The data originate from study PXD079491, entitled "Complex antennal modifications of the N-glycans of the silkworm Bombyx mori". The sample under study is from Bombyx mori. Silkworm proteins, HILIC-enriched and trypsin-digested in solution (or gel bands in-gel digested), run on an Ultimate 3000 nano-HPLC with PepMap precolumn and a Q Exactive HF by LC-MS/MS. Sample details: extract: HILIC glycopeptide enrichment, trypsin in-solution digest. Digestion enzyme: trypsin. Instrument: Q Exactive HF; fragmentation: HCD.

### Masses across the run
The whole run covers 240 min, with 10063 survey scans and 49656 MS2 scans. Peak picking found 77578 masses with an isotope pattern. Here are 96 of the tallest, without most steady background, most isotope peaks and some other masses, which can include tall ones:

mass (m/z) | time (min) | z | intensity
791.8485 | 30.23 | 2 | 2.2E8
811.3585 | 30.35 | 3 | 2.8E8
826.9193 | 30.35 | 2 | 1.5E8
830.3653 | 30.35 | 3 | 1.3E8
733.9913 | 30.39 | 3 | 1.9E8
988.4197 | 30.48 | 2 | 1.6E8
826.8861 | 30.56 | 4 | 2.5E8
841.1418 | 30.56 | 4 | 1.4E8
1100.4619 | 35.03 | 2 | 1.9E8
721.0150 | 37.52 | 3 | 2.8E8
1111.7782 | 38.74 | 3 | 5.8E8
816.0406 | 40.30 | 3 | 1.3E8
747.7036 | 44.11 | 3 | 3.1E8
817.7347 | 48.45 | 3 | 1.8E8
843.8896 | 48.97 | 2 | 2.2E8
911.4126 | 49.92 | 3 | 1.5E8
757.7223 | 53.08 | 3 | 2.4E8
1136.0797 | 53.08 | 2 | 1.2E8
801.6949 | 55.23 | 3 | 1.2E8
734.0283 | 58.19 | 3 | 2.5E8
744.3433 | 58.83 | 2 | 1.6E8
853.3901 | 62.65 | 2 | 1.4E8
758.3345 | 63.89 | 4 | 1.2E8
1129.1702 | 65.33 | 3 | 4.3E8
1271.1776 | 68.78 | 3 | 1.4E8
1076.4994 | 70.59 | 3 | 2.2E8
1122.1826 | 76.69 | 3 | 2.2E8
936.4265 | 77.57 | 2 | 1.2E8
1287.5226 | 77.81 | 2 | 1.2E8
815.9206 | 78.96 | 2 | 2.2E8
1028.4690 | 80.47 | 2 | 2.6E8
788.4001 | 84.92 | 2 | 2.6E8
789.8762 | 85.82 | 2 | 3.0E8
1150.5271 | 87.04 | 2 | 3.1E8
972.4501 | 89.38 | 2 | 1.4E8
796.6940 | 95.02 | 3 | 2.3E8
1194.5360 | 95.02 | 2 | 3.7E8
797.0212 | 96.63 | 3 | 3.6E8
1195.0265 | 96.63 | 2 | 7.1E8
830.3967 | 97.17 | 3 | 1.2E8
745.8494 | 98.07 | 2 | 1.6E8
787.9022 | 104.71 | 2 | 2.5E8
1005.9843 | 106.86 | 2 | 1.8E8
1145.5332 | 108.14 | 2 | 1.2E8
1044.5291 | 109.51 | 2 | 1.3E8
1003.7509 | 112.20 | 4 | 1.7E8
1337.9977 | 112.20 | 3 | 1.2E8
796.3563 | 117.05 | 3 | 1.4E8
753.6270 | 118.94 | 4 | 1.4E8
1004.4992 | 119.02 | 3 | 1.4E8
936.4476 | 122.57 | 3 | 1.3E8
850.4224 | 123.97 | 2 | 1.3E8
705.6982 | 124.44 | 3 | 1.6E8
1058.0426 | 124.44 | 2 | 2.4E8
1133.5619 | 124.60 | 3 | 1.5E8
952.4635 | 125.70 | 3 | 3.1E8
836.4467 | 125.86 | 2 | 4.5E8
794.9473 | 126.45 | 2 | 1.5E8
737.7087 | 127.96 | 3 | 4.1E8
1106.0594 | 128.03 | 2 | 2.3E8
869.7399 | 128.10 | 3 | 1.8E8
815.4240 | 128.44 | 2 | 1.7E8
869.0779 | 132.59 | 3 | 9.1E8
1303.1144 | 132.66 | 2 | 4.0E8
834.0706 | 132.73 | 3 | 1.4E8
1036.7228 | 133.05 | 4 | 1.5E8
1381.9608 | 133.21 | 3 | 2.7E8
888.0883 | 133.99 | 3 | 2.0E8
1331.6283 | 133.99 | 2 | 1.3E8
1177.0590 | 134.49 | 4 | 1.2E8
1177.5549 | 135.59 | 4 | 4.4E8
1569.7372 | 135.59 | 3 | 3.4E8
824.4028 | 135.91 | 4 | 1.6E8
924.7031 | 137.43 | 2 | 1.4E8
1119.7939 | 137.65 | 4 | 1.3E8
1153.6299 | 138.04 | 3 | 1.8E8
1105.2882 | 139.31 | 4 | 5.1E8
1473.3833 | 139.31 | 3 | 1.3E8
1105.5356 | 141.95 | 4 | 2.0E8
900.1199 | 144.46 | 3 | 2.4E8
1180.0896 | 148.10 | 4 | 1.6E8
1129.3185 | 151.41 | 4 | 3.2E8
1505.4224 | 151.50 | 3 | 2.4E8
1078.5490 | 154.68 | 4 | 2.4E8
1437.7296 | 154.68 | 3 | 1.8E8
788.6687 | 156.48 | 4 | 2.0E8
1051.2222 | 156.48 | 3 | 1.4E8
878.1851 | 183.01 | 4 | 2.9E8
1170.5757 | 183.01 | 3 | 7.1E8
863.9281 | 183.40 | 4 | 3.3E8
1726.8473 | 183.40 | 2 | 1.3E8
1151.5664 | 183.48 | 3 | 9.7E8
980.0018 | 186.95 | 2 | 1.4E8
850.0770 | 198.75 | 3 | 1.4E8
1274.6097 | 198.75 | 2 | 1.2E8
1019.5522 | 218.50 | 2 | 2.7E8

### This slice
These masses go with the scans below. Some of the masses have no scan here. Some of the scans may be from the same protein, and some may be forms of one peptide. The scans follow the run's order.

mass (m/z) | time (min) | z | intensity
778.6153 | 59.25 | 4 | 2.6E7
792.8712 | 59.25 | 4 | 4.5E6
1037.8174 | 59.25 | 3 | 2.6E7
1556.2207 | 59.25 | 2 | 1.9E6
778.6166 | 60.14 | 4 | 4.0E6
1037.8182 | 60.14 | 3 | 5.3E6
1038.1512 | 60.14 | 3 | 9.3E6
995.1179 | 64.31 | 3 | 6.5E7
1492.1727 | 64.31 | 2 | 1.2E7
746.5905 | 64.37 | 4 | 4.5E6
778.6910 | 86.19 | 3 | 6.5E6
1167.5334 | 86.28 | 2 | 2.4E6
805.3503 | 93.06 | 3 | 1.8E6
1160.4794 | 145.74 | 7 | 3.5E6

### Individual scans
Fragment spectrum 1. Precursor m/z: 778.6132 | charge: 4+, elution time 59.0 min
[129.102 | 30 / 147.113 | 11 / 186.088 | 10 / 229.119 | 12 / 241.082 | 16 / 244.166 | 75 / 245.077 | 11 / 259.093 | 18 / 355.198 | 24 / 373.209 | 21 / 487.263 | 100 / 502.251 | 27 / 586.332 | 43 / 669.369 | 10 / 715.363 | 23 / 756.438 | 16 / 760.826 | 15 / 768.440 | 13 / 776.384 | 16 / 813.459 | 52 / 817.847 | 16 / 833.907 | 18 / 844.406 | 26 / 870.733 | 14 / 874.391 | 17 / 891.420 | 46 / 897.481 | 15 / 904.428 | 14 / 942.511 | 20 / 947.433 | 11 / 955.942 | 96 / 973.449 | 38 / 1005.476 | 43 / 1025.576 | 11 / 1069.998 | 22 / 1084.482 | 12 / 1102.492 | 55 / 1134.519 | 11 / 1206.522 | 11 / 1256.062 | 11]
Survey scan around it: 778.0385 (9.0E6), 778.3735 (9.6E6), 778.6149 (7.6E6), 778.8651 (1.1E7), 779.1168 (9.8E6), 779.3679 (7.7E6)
Identified fragments: 147.113 is y1 +K; 244.166 is y2 +P; 373.209 is y3 +E; 502.251 is y4 +E; 715.363 is y6 +NV; 844.406 is y7 +E; 973.449 is y8 +E; 1102.492 is y9 +E; 669.369 is b6; 768.440 is b7 +V; 897.481 is b8 +E; 1025.576 is b9 +K; 833.907 is b15^2+; 891.420 is b16^2+ +D; 955.942 is b17^2+ +E; 1005.476 is b18^2+ +V; 1069.998 is b19^2+ +E; 1134.519 is b20^2+ +E; 1256.062 is b22^2+ +EN; 870.733 is b23^3+ +V; 129.102 is y1-18; 355.198 is y3-18; 1084.482 is y9-18; 947.433 is b17-17^2+; 229.119 is int VE; 241.082 is int EE-18; 245.077 is int DE; 259.093 is int EE
Top candidate: KVQNQAVEKPAENDDDEVEEENVEEPK
ID confidence: firm, 99%
Protein: DNA-(apurinic or apyrimidinic site) endonuclease (101739740, A0A8R1WKP2)
Likely co-fragmented peptide: GPPPNQGGAQGDEGQEGGIVPSQR (3+), giving 487.263 is y4; 586.332 is y5; 756.438 is y7; 813.459 is y8; 904.428 is b10

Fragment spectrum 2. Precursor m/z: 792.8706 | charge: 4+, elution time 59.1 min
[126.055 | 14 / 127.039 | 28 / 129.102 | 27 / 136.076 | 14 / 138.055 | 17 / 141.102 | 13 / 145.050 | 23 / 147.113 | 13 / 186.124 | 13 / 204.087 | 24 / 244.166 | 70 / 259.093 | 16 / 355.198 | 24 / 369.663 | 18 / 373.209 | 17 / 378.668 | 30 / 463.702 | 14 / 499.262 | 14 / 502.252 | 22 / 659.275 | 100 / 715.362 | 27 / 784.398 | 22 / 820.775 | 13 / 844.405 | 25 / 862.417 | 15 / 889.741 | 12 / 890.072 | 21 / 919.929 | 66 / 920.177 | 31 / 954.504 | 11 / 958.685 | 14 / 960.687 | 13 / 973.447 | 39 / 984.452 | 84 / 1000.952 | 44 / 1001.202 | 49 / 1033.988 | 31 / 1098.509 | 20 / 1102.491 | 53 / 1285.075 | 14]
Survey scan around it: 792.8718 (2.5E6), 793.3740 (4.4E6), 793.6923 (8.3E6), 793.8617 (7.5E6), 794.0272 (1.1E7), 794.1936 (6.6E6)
Compared with scan 1, this peptide measures about 57.03 Da heavier. Recurring here: that scan's y1, y2, y3, y4, y6, y7, y8 and y9. Shifted by that mass, divided by the ion's charge: scan 1's b8 to 954.504, b15^2+ to 862.417, b16^2+ to 919.929, b17^2+ to 984.452, b18^2+ to 1033.988.
Identified fragments: 147.113 is y1 +K; 244.166 is y2 +P; 373.209 is y3 +E; 502.252 is y4 +E; 715.362 is y6 +NV; 844.405 is y7 +E; 973.447 is y8 +E; 1102.491 is y9 +E; 186.124 is b1 +(+57.02)-K; 954.504 is b8; 862.417 is b15^2+; 919.929 is b16^2+ +D; 984.452 is b17^2+ +E; 1033.988 is b18^2+ +V; 1098.509 is b19^2+ +E; 889.741 is b23^3+; 129.102 is y1-18; 355.198 is y3-18; 259.093 is int EE; 890.072 is b23^3+ 13C
Top candidate: (+57.02)-KVQNQAVEKPAENDDDEVEEENVEEPK
ID confidence: tentative, 60%
Other possibilities: K(+57.02)VQNQAVEKPAENDDDEVEEENVEEPK, speculative, 10%; anything else, speculative, 30%
The doubt is over which residue is modified.
Protein: DNA-(apurinic or apyrimidinic site) endonuclease (101739740, A0A8R1WKP2), if the peptide is right

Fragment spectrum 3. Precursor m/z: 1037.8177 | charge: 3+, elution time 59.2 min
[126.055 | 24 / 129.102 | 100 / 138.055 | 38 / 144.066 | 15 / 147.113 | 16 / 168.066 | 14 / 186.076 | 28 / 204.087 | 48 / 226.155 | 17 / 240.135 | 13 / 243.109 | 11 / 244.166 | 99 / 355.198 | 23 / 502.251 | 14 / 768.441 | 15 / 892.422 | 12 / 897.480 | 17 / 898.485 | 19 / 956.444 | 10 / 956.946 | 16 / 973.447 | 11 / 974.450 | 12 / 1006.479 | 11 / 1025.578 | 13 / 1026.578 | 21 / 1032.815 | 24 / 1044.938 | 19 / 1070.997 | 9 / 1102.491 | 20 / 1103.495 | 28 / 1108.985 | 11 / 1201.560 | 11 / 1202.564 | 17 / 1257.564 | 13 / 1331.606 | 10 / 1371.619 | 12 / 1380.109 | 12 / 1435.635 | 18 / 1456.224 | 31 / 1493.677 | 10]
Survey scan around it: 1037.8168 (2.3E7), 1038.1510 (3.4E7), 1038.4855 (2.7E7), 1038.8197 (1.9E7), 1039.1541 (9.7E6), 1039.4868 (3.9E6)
The same neutral mass as scan 1, in a different charge state and at about the same time. Recurring here: scan 1's b7, b8, b9, y1, y2, y4, y8 and y9.
Identified fragments: 147.113 is y1 +K; 244.166 is y2 +P; 502.251 is y4 +EE; 973.447 is y8; 1102.491 is y9 +E; 1201.560 is y10 +V; 1257.564 is y22^2+; 768.441 is b7; 897.480 is b8 +E; 1025.578 is b9 +K; 129.102 is y1-18; 226.155 is y2-18; 355.198 is y3-18; 898.485 is b8 13C; 974.450 is y8 13C
Top candidate: KVQNQAVEKPAENDDDEVEEENVEEPK
ID confidence: good, 90%
Protein: DNA-(apurinic or apyrimidinic site) endonuclease (101739740, A0A8R1WKP2)

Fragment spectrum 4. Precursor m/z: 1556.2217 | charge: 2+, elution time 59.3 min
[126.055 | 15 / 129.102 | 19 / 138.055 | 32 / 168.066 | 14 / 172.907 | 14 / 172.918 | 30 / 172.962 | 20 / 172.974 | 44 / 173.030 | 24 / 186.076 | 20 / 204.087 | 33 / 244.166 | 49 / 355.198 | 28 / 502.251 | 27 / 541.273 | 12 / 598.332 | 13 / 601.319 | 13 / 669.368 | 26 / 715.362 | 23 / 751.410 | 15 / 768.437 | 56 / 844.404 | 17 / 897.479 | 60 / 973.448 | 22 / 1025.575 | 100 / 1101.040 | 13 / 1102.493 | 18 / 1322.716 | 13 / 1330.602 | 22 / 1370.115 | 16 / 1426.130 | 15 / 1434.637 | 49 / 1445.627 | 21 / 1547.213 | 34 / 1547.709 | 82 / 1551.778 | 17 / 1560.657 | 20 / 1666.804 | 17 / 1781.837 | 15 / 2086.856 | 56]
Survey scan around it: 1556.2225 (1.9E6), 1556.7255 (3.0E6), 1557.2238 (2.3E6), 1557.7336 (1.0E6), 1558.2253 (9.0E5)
Same neutral mass as scan 3, in a different charge state and at about the same time. Shared peaks include that scan's b7, b8, b9, y2, y4, y8 and y9.
Identified fragments: 244.166 is y2 +PK; 502.251 is y4 +EE; 601.319 is y5 +V; 715.362 is y6 +N; 844.404 is y7 +E; 973.448 is y8 +E; 1102.493 is y9 +E; 1330.602 is y11 +EV; 1445.627 is y12 +D; 1560.657 is y13 +D; 2086.856 is y18; 598.332 is b5; 669.368 is b6 +A; 768.437 is b7 +V; 897.479 is b8 +E; 1025.575 is b9 +K; 1322.716 is b12 +PAE; 1551.778 is b14 +ND; 1666.804 is b15 +D; 1781.837 is b16 +D; 1370.115 is b24^2+; 1434.637 is b25^2+ +E; 129.102 is y1-18; 355.198 is y3-18; 751.410 is b7-17; 1426.130 is b25-17^2+; 1547.213 is parent-18^2+; 1547.709 is parent-17^2+
Top candidate: KVQNQAVEKPAENDDDEVEEENVEEPK
ID confidence: firm, 99%
Protein: DNA-(apurinic or apyrimidinic site) endonuclease (101739740, A0A8R1WKP2)

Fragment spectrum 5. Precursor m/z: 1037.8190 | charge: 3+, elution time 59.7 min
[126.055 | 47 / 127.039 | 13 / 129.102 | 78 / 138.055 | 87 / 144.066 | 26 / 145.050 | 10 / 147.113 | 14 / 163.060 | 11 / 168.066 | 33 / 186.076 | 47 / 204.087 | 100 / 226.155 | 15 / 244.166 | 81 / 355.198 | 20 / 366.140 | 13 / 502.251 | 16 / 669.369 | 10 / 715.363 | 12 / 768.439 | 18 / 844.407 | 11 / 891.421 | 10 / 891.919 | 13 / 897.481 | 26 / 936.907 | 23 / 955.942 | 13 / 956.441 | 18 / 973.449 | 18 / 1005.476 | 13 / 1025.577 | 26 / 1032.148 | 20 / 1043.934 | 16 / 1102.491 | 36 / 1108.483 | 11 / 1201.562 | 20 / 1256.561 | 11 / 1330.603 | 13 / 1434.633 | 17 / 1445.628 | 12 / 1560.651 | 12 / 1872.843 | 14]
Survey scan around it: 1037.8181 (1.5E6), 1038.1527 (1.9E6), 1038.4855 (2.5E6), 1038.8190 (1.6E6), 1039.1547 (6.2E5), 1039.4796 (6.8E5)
The same precursor as scan 3. Recurring here: that scan's b8, b9, y1, y2, y4, y8, y9 and y10.
Identified fragments: 147.113 is y1 +K; 244.166 is y2 +P; 502.251 is y4 +EE; 715.363 is y6 +NV; 844.407 is y7 +E; 973.449 is y8 +E; 1102.491 is y9 +E; 1201.562 is y10 +V; 1330.603 is y11 +E; 1445.628 is y12 +D; 1560.651 is y13 +D; 1043.934 is y18^2+; 669.369 is b6; 768.439 is b7 +V; 897.481 is b8 +E; 1025.577 is b9 +K; 891.421 is b16^2+; 955.942 is b17^2+ +E; 1005.476 is b18^2+ +V; 1434.633 is b25^2+; 129.102 is y1-18; 226.155 is y2-18; 355.198 is y3-18; 1032.148 is parent-17^3+; 891.919 is b16^2+ 13C; 956.441 is b17^2+ 13C
Top candidate: KVQNQAVEKPAENDDDEVEEENVEEPK
ID confidence: firm, 99%
Protein: DNA-(apurinic or apyrimidinic site) endonuclease (101739740, A0A8R1WKP2)

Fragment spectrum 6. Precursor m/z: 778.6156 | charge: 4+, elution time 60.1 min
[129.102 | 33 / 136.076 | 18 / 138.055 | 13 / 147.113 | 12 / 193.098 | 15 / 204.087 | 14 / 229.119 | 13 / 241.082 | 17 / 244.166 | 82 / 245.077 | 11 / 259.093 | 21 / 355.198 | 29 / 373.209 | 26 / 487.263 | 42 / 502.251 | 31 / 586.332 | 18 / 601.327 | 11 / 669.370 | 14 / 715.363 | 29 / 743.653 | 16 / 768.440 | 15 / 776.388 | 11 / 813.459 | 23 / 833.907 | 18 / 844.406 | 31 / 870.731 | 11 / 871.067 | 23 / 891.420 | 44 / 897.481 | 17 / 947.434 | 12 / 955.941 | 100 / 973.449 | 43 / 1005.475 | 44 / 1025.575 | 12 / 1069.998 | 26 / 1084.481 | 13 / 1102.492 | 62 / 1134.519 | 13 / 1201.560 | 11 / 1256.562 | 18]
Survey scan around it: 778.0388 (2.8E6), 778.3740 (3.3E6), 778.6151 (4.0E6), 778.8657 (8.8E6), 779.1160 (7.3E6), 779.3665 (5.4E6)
Same neutral mass as scan 5, in a different charge state and at about the same time. Shared peaks include that scan's y1, y2, y4, y6, y7, y8, y9 and y10.
Identified fragments: 147.113 is y1 +K; 244.166 is y2 +P; 373.209 is y3 +E; 502.251 is y4 +E; 715.363 is y6 +NV; 844.406 is y7 +E; 973.449 is y8 +E; 1102.492 is y9 +E; 1201.560 is y10 +V; 669.370 is b6; 768.440 is b7 +V; 897.481 is b8 +E; 1025.575 is b9 +K; 776.388 is b14^2+; 833.907 is b15^2+ +D; 891.420 is b16^2+ +D; 955.941 is b17^2+ +E; 1005.475 is b18^2+ +V; 1069.998 is b19^2+ +E; 1134.519 is b20^2+ +E; 870.731 is b23^3+ +ENV; 129.102 is y1-18; 355.198 is y3-18; 1084.481 is y9-18; 947.434 is b17-17^2+; 229.119 is int VE; 241.082 is int EE-18; 245.077 is int DE; 259.093 is int EE; 871.067 is b23^3+ 13C
Top candidate: KVQNQAVEKPAENDDDEVEEENVEEPK
ID confidence: firm, 99%
Protein: DNA-(apurinic or apyrimidinic site) endonuclease (101739740, A0A8R1WKP2)

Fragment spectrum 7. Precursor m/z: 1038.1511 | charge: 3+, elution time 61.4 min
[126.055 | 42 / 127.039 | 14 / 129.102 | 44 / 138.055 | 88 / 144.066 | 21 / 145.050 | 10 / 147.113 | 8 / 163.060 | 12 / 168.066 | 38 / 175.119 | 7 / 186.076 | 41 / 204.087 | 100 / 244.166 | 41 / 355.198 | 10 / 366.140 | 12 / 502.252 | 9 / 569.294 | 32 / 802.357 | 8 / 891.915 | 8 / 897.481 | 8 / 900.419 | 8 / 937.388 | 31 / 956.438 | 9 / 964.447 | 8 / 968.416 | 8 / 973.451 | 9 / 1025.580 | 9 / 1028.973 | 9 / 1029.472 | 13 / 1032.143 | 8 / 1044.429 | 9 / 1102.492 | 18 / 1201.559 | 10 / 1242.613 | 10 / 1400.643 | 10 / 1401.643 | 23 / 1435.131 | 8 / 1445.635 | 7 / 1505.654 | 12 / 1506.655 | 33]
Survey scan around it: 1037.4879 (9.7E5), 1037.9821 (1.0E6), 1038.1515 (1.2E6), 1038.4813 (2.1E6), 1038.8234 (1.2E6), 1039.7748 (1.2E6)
Compared with scan 5, this peptide measures about 1.00 Da heavier. Shared peaks include scan 5's b9, y1, y2, y4, y8, y9, y10 and y12. Moved by the same mass, divided by the ion's charge: that scan's b16^2+ to 891.915, b17^2+ to 956.438, b25^2+ to 1435.131, y18^2+ to 1044.429.
Identified fragments: 147.113 is y1 +K; 244.166 is y2 +P; 502.252 is y4 +EE; 973.451 is y8; 1102.492 is y9 +E; 1201.559 is y10 +V; 1445.635 is y12 +DE; 1044.429 is y18^2+; 897.481 is b8; 1025.580 is b9 +K; 891.915 is b16^2+; 956.438 is b17^2+ +E; 1435.131 is b25^2+; 129.102 is y1-18; 355.198 is y3-18; 1032.143 is parent-18^3+
Top candidate: KVQNQAVEKPAEN(+0.98)DDDEVEEENVEEPK
ID confidence: fair, 80%
Other possibilities: anything else, speculative, 20%
Protein: DNA-(apurinic or apyrimidinic site) endonuclease (101739740, A0A8R1WKP2), if the peptide is right

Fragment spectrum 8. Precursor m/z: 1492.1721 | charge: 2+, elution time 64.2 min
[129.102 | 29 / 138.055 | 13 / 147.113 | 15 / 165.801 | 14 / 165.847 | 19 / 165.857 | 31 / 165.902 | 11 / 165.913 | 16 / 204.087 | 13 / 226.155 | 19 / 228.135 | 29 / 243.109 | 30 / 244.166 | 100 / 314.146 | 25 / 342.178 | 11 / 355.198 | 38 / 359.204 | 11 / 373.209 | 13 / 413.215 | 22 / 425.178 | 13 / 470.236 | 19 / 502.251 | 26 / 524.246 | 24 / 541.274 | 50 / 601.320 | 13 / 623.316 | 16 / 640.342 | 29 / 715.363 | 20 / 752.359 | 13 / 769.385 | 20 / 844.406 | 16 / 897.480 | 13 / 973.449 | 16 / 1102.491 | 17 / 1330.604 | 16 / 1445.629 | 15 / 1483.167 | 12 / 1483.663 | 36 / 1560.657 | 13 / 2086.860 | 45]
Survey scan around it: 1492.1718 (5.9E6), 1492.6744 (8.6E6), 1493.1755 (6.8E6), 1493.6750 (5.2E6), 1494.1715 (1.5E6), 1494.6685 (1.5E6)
Compared with scan 1, the neutral mass is about 128.09 Da lighter. Recurring here: scan 1's y1, y2, y3, y4, y6, y7, y8 and y9. Moved by the same mass: that scan's b6 to 541.274 (b5 here), b7 to 640.342 (b6 here), b8 to 769.385 (b7 here), b9 to 897.480 (b8 here).
Identified fragments: 147.113 is y1 +K; 244.166 is y2 +P; 373.209 is y3 +E; 502.251 is y4 +E; 601.320 is y5 +V; 715.363 is y6 +N; 844.406 is y7 +E; 973.449 is y8 +E; 1102.491 is y9 +E; 1330.604 is y11 +EV; 1445.629 is y12 +D; 1560.657 is y13 +D; 2086.860 is y18; 228.135 is b2 +VQ; 342.178 is b3 +N; 470.236 is b4 +Q; 541.274 is b5 +A; 640.342 is b6 +V; 769.385 is b7 +E; 897.480 is b8 +K; 129.102 is y1-18; 226.155 is y2-18; 355.198 is y3-18; 524.246 is b5-17; 623.316 is b6-17; 752.359 is b7-17; 1483.167 is parent-18^2+; 1483.663 is parent-17^2+; 243.109 is int QN; 314.146 is int NQA; 413.215 is int NQAV
Top candidate: VQNQAVEKPAENDDDEVEEENVEEPK
ID confidence: firm, 99%
Protein: DNA-(apurinic or apyrimidinic site) endonuclease (101739740, A0A8R1WKP2)

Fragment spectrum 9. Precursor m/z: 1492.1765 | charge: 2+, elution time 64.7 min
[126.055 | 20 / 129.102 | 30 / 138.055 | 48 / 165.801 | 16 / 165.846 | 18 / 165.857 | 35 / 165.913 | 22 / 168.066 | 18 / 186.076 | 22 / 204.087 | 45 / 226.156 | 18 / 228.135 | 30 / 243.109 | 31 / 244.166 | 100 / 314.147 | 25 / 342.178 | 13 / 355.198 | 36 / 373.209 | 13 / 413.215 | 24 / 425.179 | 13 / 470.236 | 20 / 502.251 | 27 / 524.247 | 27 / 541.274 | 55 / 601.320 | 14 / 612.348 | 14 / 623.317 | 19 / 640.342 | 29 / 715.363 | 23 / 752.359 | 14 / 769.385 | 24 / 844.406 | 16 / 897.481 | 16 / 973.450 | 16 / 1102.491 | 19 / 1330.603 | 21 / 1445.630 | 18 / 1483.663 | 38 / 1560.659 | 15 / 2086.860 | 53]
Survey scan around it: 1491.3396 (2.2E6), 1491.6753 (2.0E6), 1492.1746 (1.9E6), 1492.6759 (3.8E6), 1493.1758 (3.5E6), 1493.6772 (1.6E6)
The same precursor as scan 8. The peaks in common include scan 8's y6, y7, y8, y9, y11, y12, y13 and y18.
Identified fragments: 244.166 is y2 +PK; 373.209 is y3 +E; 502.251 is y4 +E; 601.320 is y5 +V; 715.363 is y6 +N; 844.406 is y7 +E; 973.450 is y8 +E; 1102.491 is y9 +E; 1330.603 is y11 +EV; 1445.630 is y12 +D; 1560.659 is y13 +D; 2086.860 is y18; 228.135 is b2 +VQ; 342.178 is b3 +N; 470.236 is b4 +Q; 541.274 is b5 +A; 640.342 is b6 +V; 769.385 is b7 +E; 897.481 is b8 +K; 129.102 is y1-18; 226.156 is y2-18; 355.198 is y3-18; 524.247 is b5-17; 623.317 is b6-17; 752.359 is b7-17; 612.348 is a6; 1483.663 is parent-17^2+; 243.109 is int QN; 314.147 is int NQA; 413.215 is int NQAV
Top candidate: VQNQAVEKPAENDDDEVEEENVEEPK
ID confidence: firm, 99%
Protein: DNA-(apurinic or apyrimidinic site) endonuclease (101739740, A0A8R1WKP2)

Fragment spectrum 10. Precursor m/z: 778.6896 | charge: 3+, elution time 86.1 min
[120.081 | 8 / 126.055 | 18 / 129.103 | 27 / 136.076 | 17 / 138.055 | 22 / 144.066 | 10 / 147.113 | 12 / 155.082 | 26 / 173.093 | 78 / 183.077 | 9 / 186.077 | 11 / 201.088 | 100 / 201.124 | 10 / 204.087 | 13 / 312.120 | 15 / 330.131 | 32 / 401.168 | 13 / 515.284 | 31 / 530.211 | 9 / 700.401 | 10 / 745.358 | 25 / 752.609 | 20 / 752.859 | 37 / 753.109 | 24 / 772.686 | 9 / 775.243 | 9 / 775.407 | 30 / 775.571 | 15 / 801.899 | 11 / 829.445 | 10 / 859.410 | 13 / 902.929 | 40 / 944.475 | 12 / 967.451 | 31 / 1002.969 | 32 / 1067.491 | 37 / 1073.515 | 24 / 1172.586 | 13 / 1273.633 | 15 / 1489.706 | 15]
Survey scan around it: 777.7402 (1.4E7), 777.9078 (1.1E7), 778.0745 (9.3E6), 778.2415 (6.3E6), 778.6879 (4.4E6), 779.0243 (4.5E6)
Identified fragments: 147.113 is y1 +K; 515.284 is y5; 700.401 is y7 +GK; 829.445 is y8 +E; 944.475 is y9 +D; 1073.515 is y10 +E; 1172.586 is y11 +V; 1273.633 is y12 +T; 1489.706 is y14 +SE; 745.358 is y14^2+; 801.899 is y15^2+ +I; 859.410 is y16^2+ +D; 902.929 is y17^2+ +S; 967.451 is y18^2+ +E; 1002.969 is y19^2+ +A; 1067.491 is y20^2+ +E; 201.088 is b2 +AE; 330.131 is b3 +E; 401.168 is b4 +A; 530.211 is b5 +E; 129.103 is y1-18; 201.124 is y2-17; 183.077 is b2-18; 312.120 is b3-18; 173.093 is a2; 772.686 is parent-18^3+
Top candidate: AEEAESDISETVEDEGKPEAAK
ID confidence: firm, 99%
Protein: DNA-(apurinic or apyrimidinic site) endonuclease (101739740, A0A8R1WKP2)

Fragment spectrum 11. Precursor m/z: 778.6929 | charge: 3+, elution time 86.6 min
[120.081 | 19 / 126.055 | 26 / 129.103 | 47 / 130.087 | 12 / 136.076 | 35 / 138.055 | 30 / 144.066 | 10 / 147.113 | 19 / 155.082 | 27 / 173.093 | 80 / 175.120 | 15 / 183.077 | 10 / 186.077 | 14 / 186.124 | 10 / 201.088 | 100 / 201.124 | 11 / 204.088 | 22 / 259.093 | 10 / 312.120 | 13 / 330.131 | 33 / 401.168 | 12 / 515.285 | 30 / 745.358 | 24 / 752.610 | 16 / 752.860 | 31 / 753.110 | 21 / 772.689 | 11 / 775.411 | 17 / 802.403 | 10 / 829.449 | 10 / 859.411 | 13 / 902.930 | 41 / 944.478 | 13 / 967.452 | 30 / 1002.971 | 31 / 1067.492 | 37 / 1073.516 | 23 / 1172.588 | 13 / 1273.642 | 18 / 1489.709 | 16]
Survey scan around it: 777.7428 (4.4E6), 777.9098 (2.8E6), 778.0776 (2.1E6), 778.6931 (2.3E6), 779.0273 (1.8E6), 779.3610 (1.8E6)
The same precursor as scan 10. Shared peaks include that scan's y12, y14, y14^2+, y16^2+, y17^2+, y18^2+, y19^2+ and y20^2+.
Identified fragments: 147.113 is y1 +K; 515.285 is y5; 829.449 is y8 +EGK; 944.478 is y9 +D; 1073.516 is y10 +E; 1172.588 is y11 +V; 1273.642 is y12 +T; 1489.709 is y14 +SE; 745.358 is y14^2+; 859.411 is y16^2+ +DI; 902.930 is y17^2+ +S; 967.452 is y18^2+ +E; 1002.971 is y19^2+ +A; 1067.492 is y20^2+ +E; 201.088 is b2 +AE; 330.131 is b3 +E; 401.168 is b4 +A; 129.103 is y1-18; 130.087 is y1-17; 201.124 is y2-17; 183.077 is b2-18; 312.120 is b3-18; 173.093 is a2; 772.689 is parent-18^3+; 186.124 is int GK; 259.093 is int EE
Top candidate: AEEAESDISETVEDEGKPEAAK
ID confidence: firm, 99%
Protein: DNA-(apurinic or apyrimidinic site) endonuclease (101739740, A0A8R1WKP2)

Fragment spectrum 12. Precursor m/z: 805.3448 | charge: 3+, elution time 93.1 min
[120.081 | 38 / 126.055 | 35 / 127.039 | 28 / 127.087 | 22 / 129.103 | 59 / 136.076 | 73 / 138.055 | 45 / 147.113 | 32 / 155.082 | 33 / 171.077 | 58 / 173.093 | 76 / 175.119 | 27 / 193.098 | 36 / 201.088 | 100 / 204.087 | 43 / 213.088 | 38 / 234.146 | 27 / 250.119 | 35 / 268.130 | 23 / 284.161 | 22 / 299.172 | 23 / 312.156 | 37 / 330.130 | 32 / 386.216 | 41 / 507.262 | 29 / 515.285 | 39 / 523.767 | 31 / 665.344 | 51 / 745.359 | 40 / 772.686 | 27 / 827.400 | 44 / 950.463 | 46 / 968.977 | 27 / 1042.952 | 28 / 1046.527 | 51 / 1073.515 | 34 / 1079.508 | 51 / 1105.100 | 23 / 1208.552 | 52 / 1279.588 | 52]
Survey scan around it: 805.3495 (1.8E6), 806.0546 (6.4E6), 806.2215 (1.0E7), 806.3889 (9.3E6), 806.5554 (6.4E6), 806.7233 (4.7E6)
Relative to scan 11, the neutral mass is about 79.96 Da heavier. Shared peaks include that scan's b2, b3, y1, y5, y10 and y14^2+. Moved by the same mass, divided by the ion's charge: scan 11's y19^2+ to 1042.952.
Identified fragments: 147.113 is y1 +K; 515.285 is y5; 1073.515 is y10; 745.359 is y14^2+; 1042.952 is y19^2+; 201.088 is b2 +AE; 330.130 is b3 +E; 129.103 is y1-18; 173.093 is a2; 772.686 is parent-98^3+
Top candidate: AEEAES(+79.97)DISETVEDEGKPEAAK
ID confidence: fair, 80%
Other possibilities: anything else, speculative, 20%
Protein: DNA-(apurinic or apyrimidinic site) endonuclease (101739740, A0A8R1WKP2), if the peptide is right

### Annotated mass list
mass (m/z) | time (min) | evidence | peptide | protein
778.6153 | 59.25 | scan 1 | KVQNQAVEKPAENDDDEVEEENVEEPK | DNA-(apurinic or apyrimidinic site) endonuclease (A0A8R1WKP2)
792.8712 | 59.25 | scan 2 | (+57.02)-KVQNQAVEKPAENDDDEVEEENVEEPK (uncertain) | DNA-(apurinic or apyrimidinic site) endonuclease (A0A8R1WKP2), if the peptide is right
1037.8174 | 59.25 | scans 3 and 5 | KVQNQAVEKPAENDDDEVEEENVEEPK | DNA-(apurinic or apyrimidinic site) endonuclease (A0A8R1WKP2)
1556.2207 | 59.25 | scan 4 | KVQNQAVEKPAENDDDEVEEENVEEPK | DNA-(apurinic or apyrimidinic site) endonuclease (A0A8R1WKP2)
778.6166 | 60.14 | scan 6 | KVQNQAVEKPAENDDDEVEEENVEEPK | DNA-(apurinic or apyrimidinic site) endonuclease (A0A8R1WKP2)
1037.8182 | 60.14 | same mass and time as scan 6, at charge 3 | KVQNQAVEKPAENDDDEVEEENVEEPK | DNA-(apurinic or apyrimidinic site) endonuclease (A0A8R1WKP2)
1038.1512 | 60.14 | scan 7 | KVQNQAVEKPAEN(+0.98)DDDEVEEENVEEPK (uncertain) | DNA-(apurinic or apyrimidinic site) endonuclease (A0A8R1WKP2), if the peptide is right
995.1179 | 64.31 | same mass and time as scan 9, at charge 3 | VQNQAVEKPAENDDDEVEEENVEEPK | DNA-(apurinic or apyrimidinic site) endonuclease (A0A8R1WKP2)
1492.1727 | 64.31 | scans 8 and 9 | VQNQAVEKPAENDDDEVEEENVEEPK | DNA-(apurinic or apyrimidinic site) endonuclease (A0A8R1WKP2)
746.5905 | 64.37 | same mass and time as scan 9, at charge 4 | VQNQAVEKPAENDDDEVEEENVEEPK | DNA-(apurinic or apyrimidinic site) endonuclease (A0A8R1WKP2)
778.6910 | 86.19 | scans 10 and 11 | AEEAESDISETVEDEGKPEAAK | DNA-(apurinic or apyrimidinic site) endonuclease (A0A8R1WKP2)
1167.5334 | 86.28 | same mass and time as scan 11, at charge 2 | AEEAESDISETVEDEGKPEAAK | DNA-(apurinic or apyrimidinic site) endonuclease (A0A8R1WKP2)
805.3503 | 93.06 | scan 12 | AEEAES(+79.97)DISETVEDEGKPEAAK (uncertain) | DNA-(apurinic or apyrimidinic site) endonuclease (A0A8R1WKP2), if the peptide is right
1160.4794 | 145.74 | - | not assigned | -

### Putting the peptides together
- Scans 1, 3, 4, 5, 6, 8, 9, 10 and 11: 3 peptides of DNA-(apurinic or apyrimidinic site) endonuclease (101739740, A0A8R1WKP2). These scans cover residues 180-201 and 205-231 of its 632 residues. Scans 2, 7 and 12 may belong here too.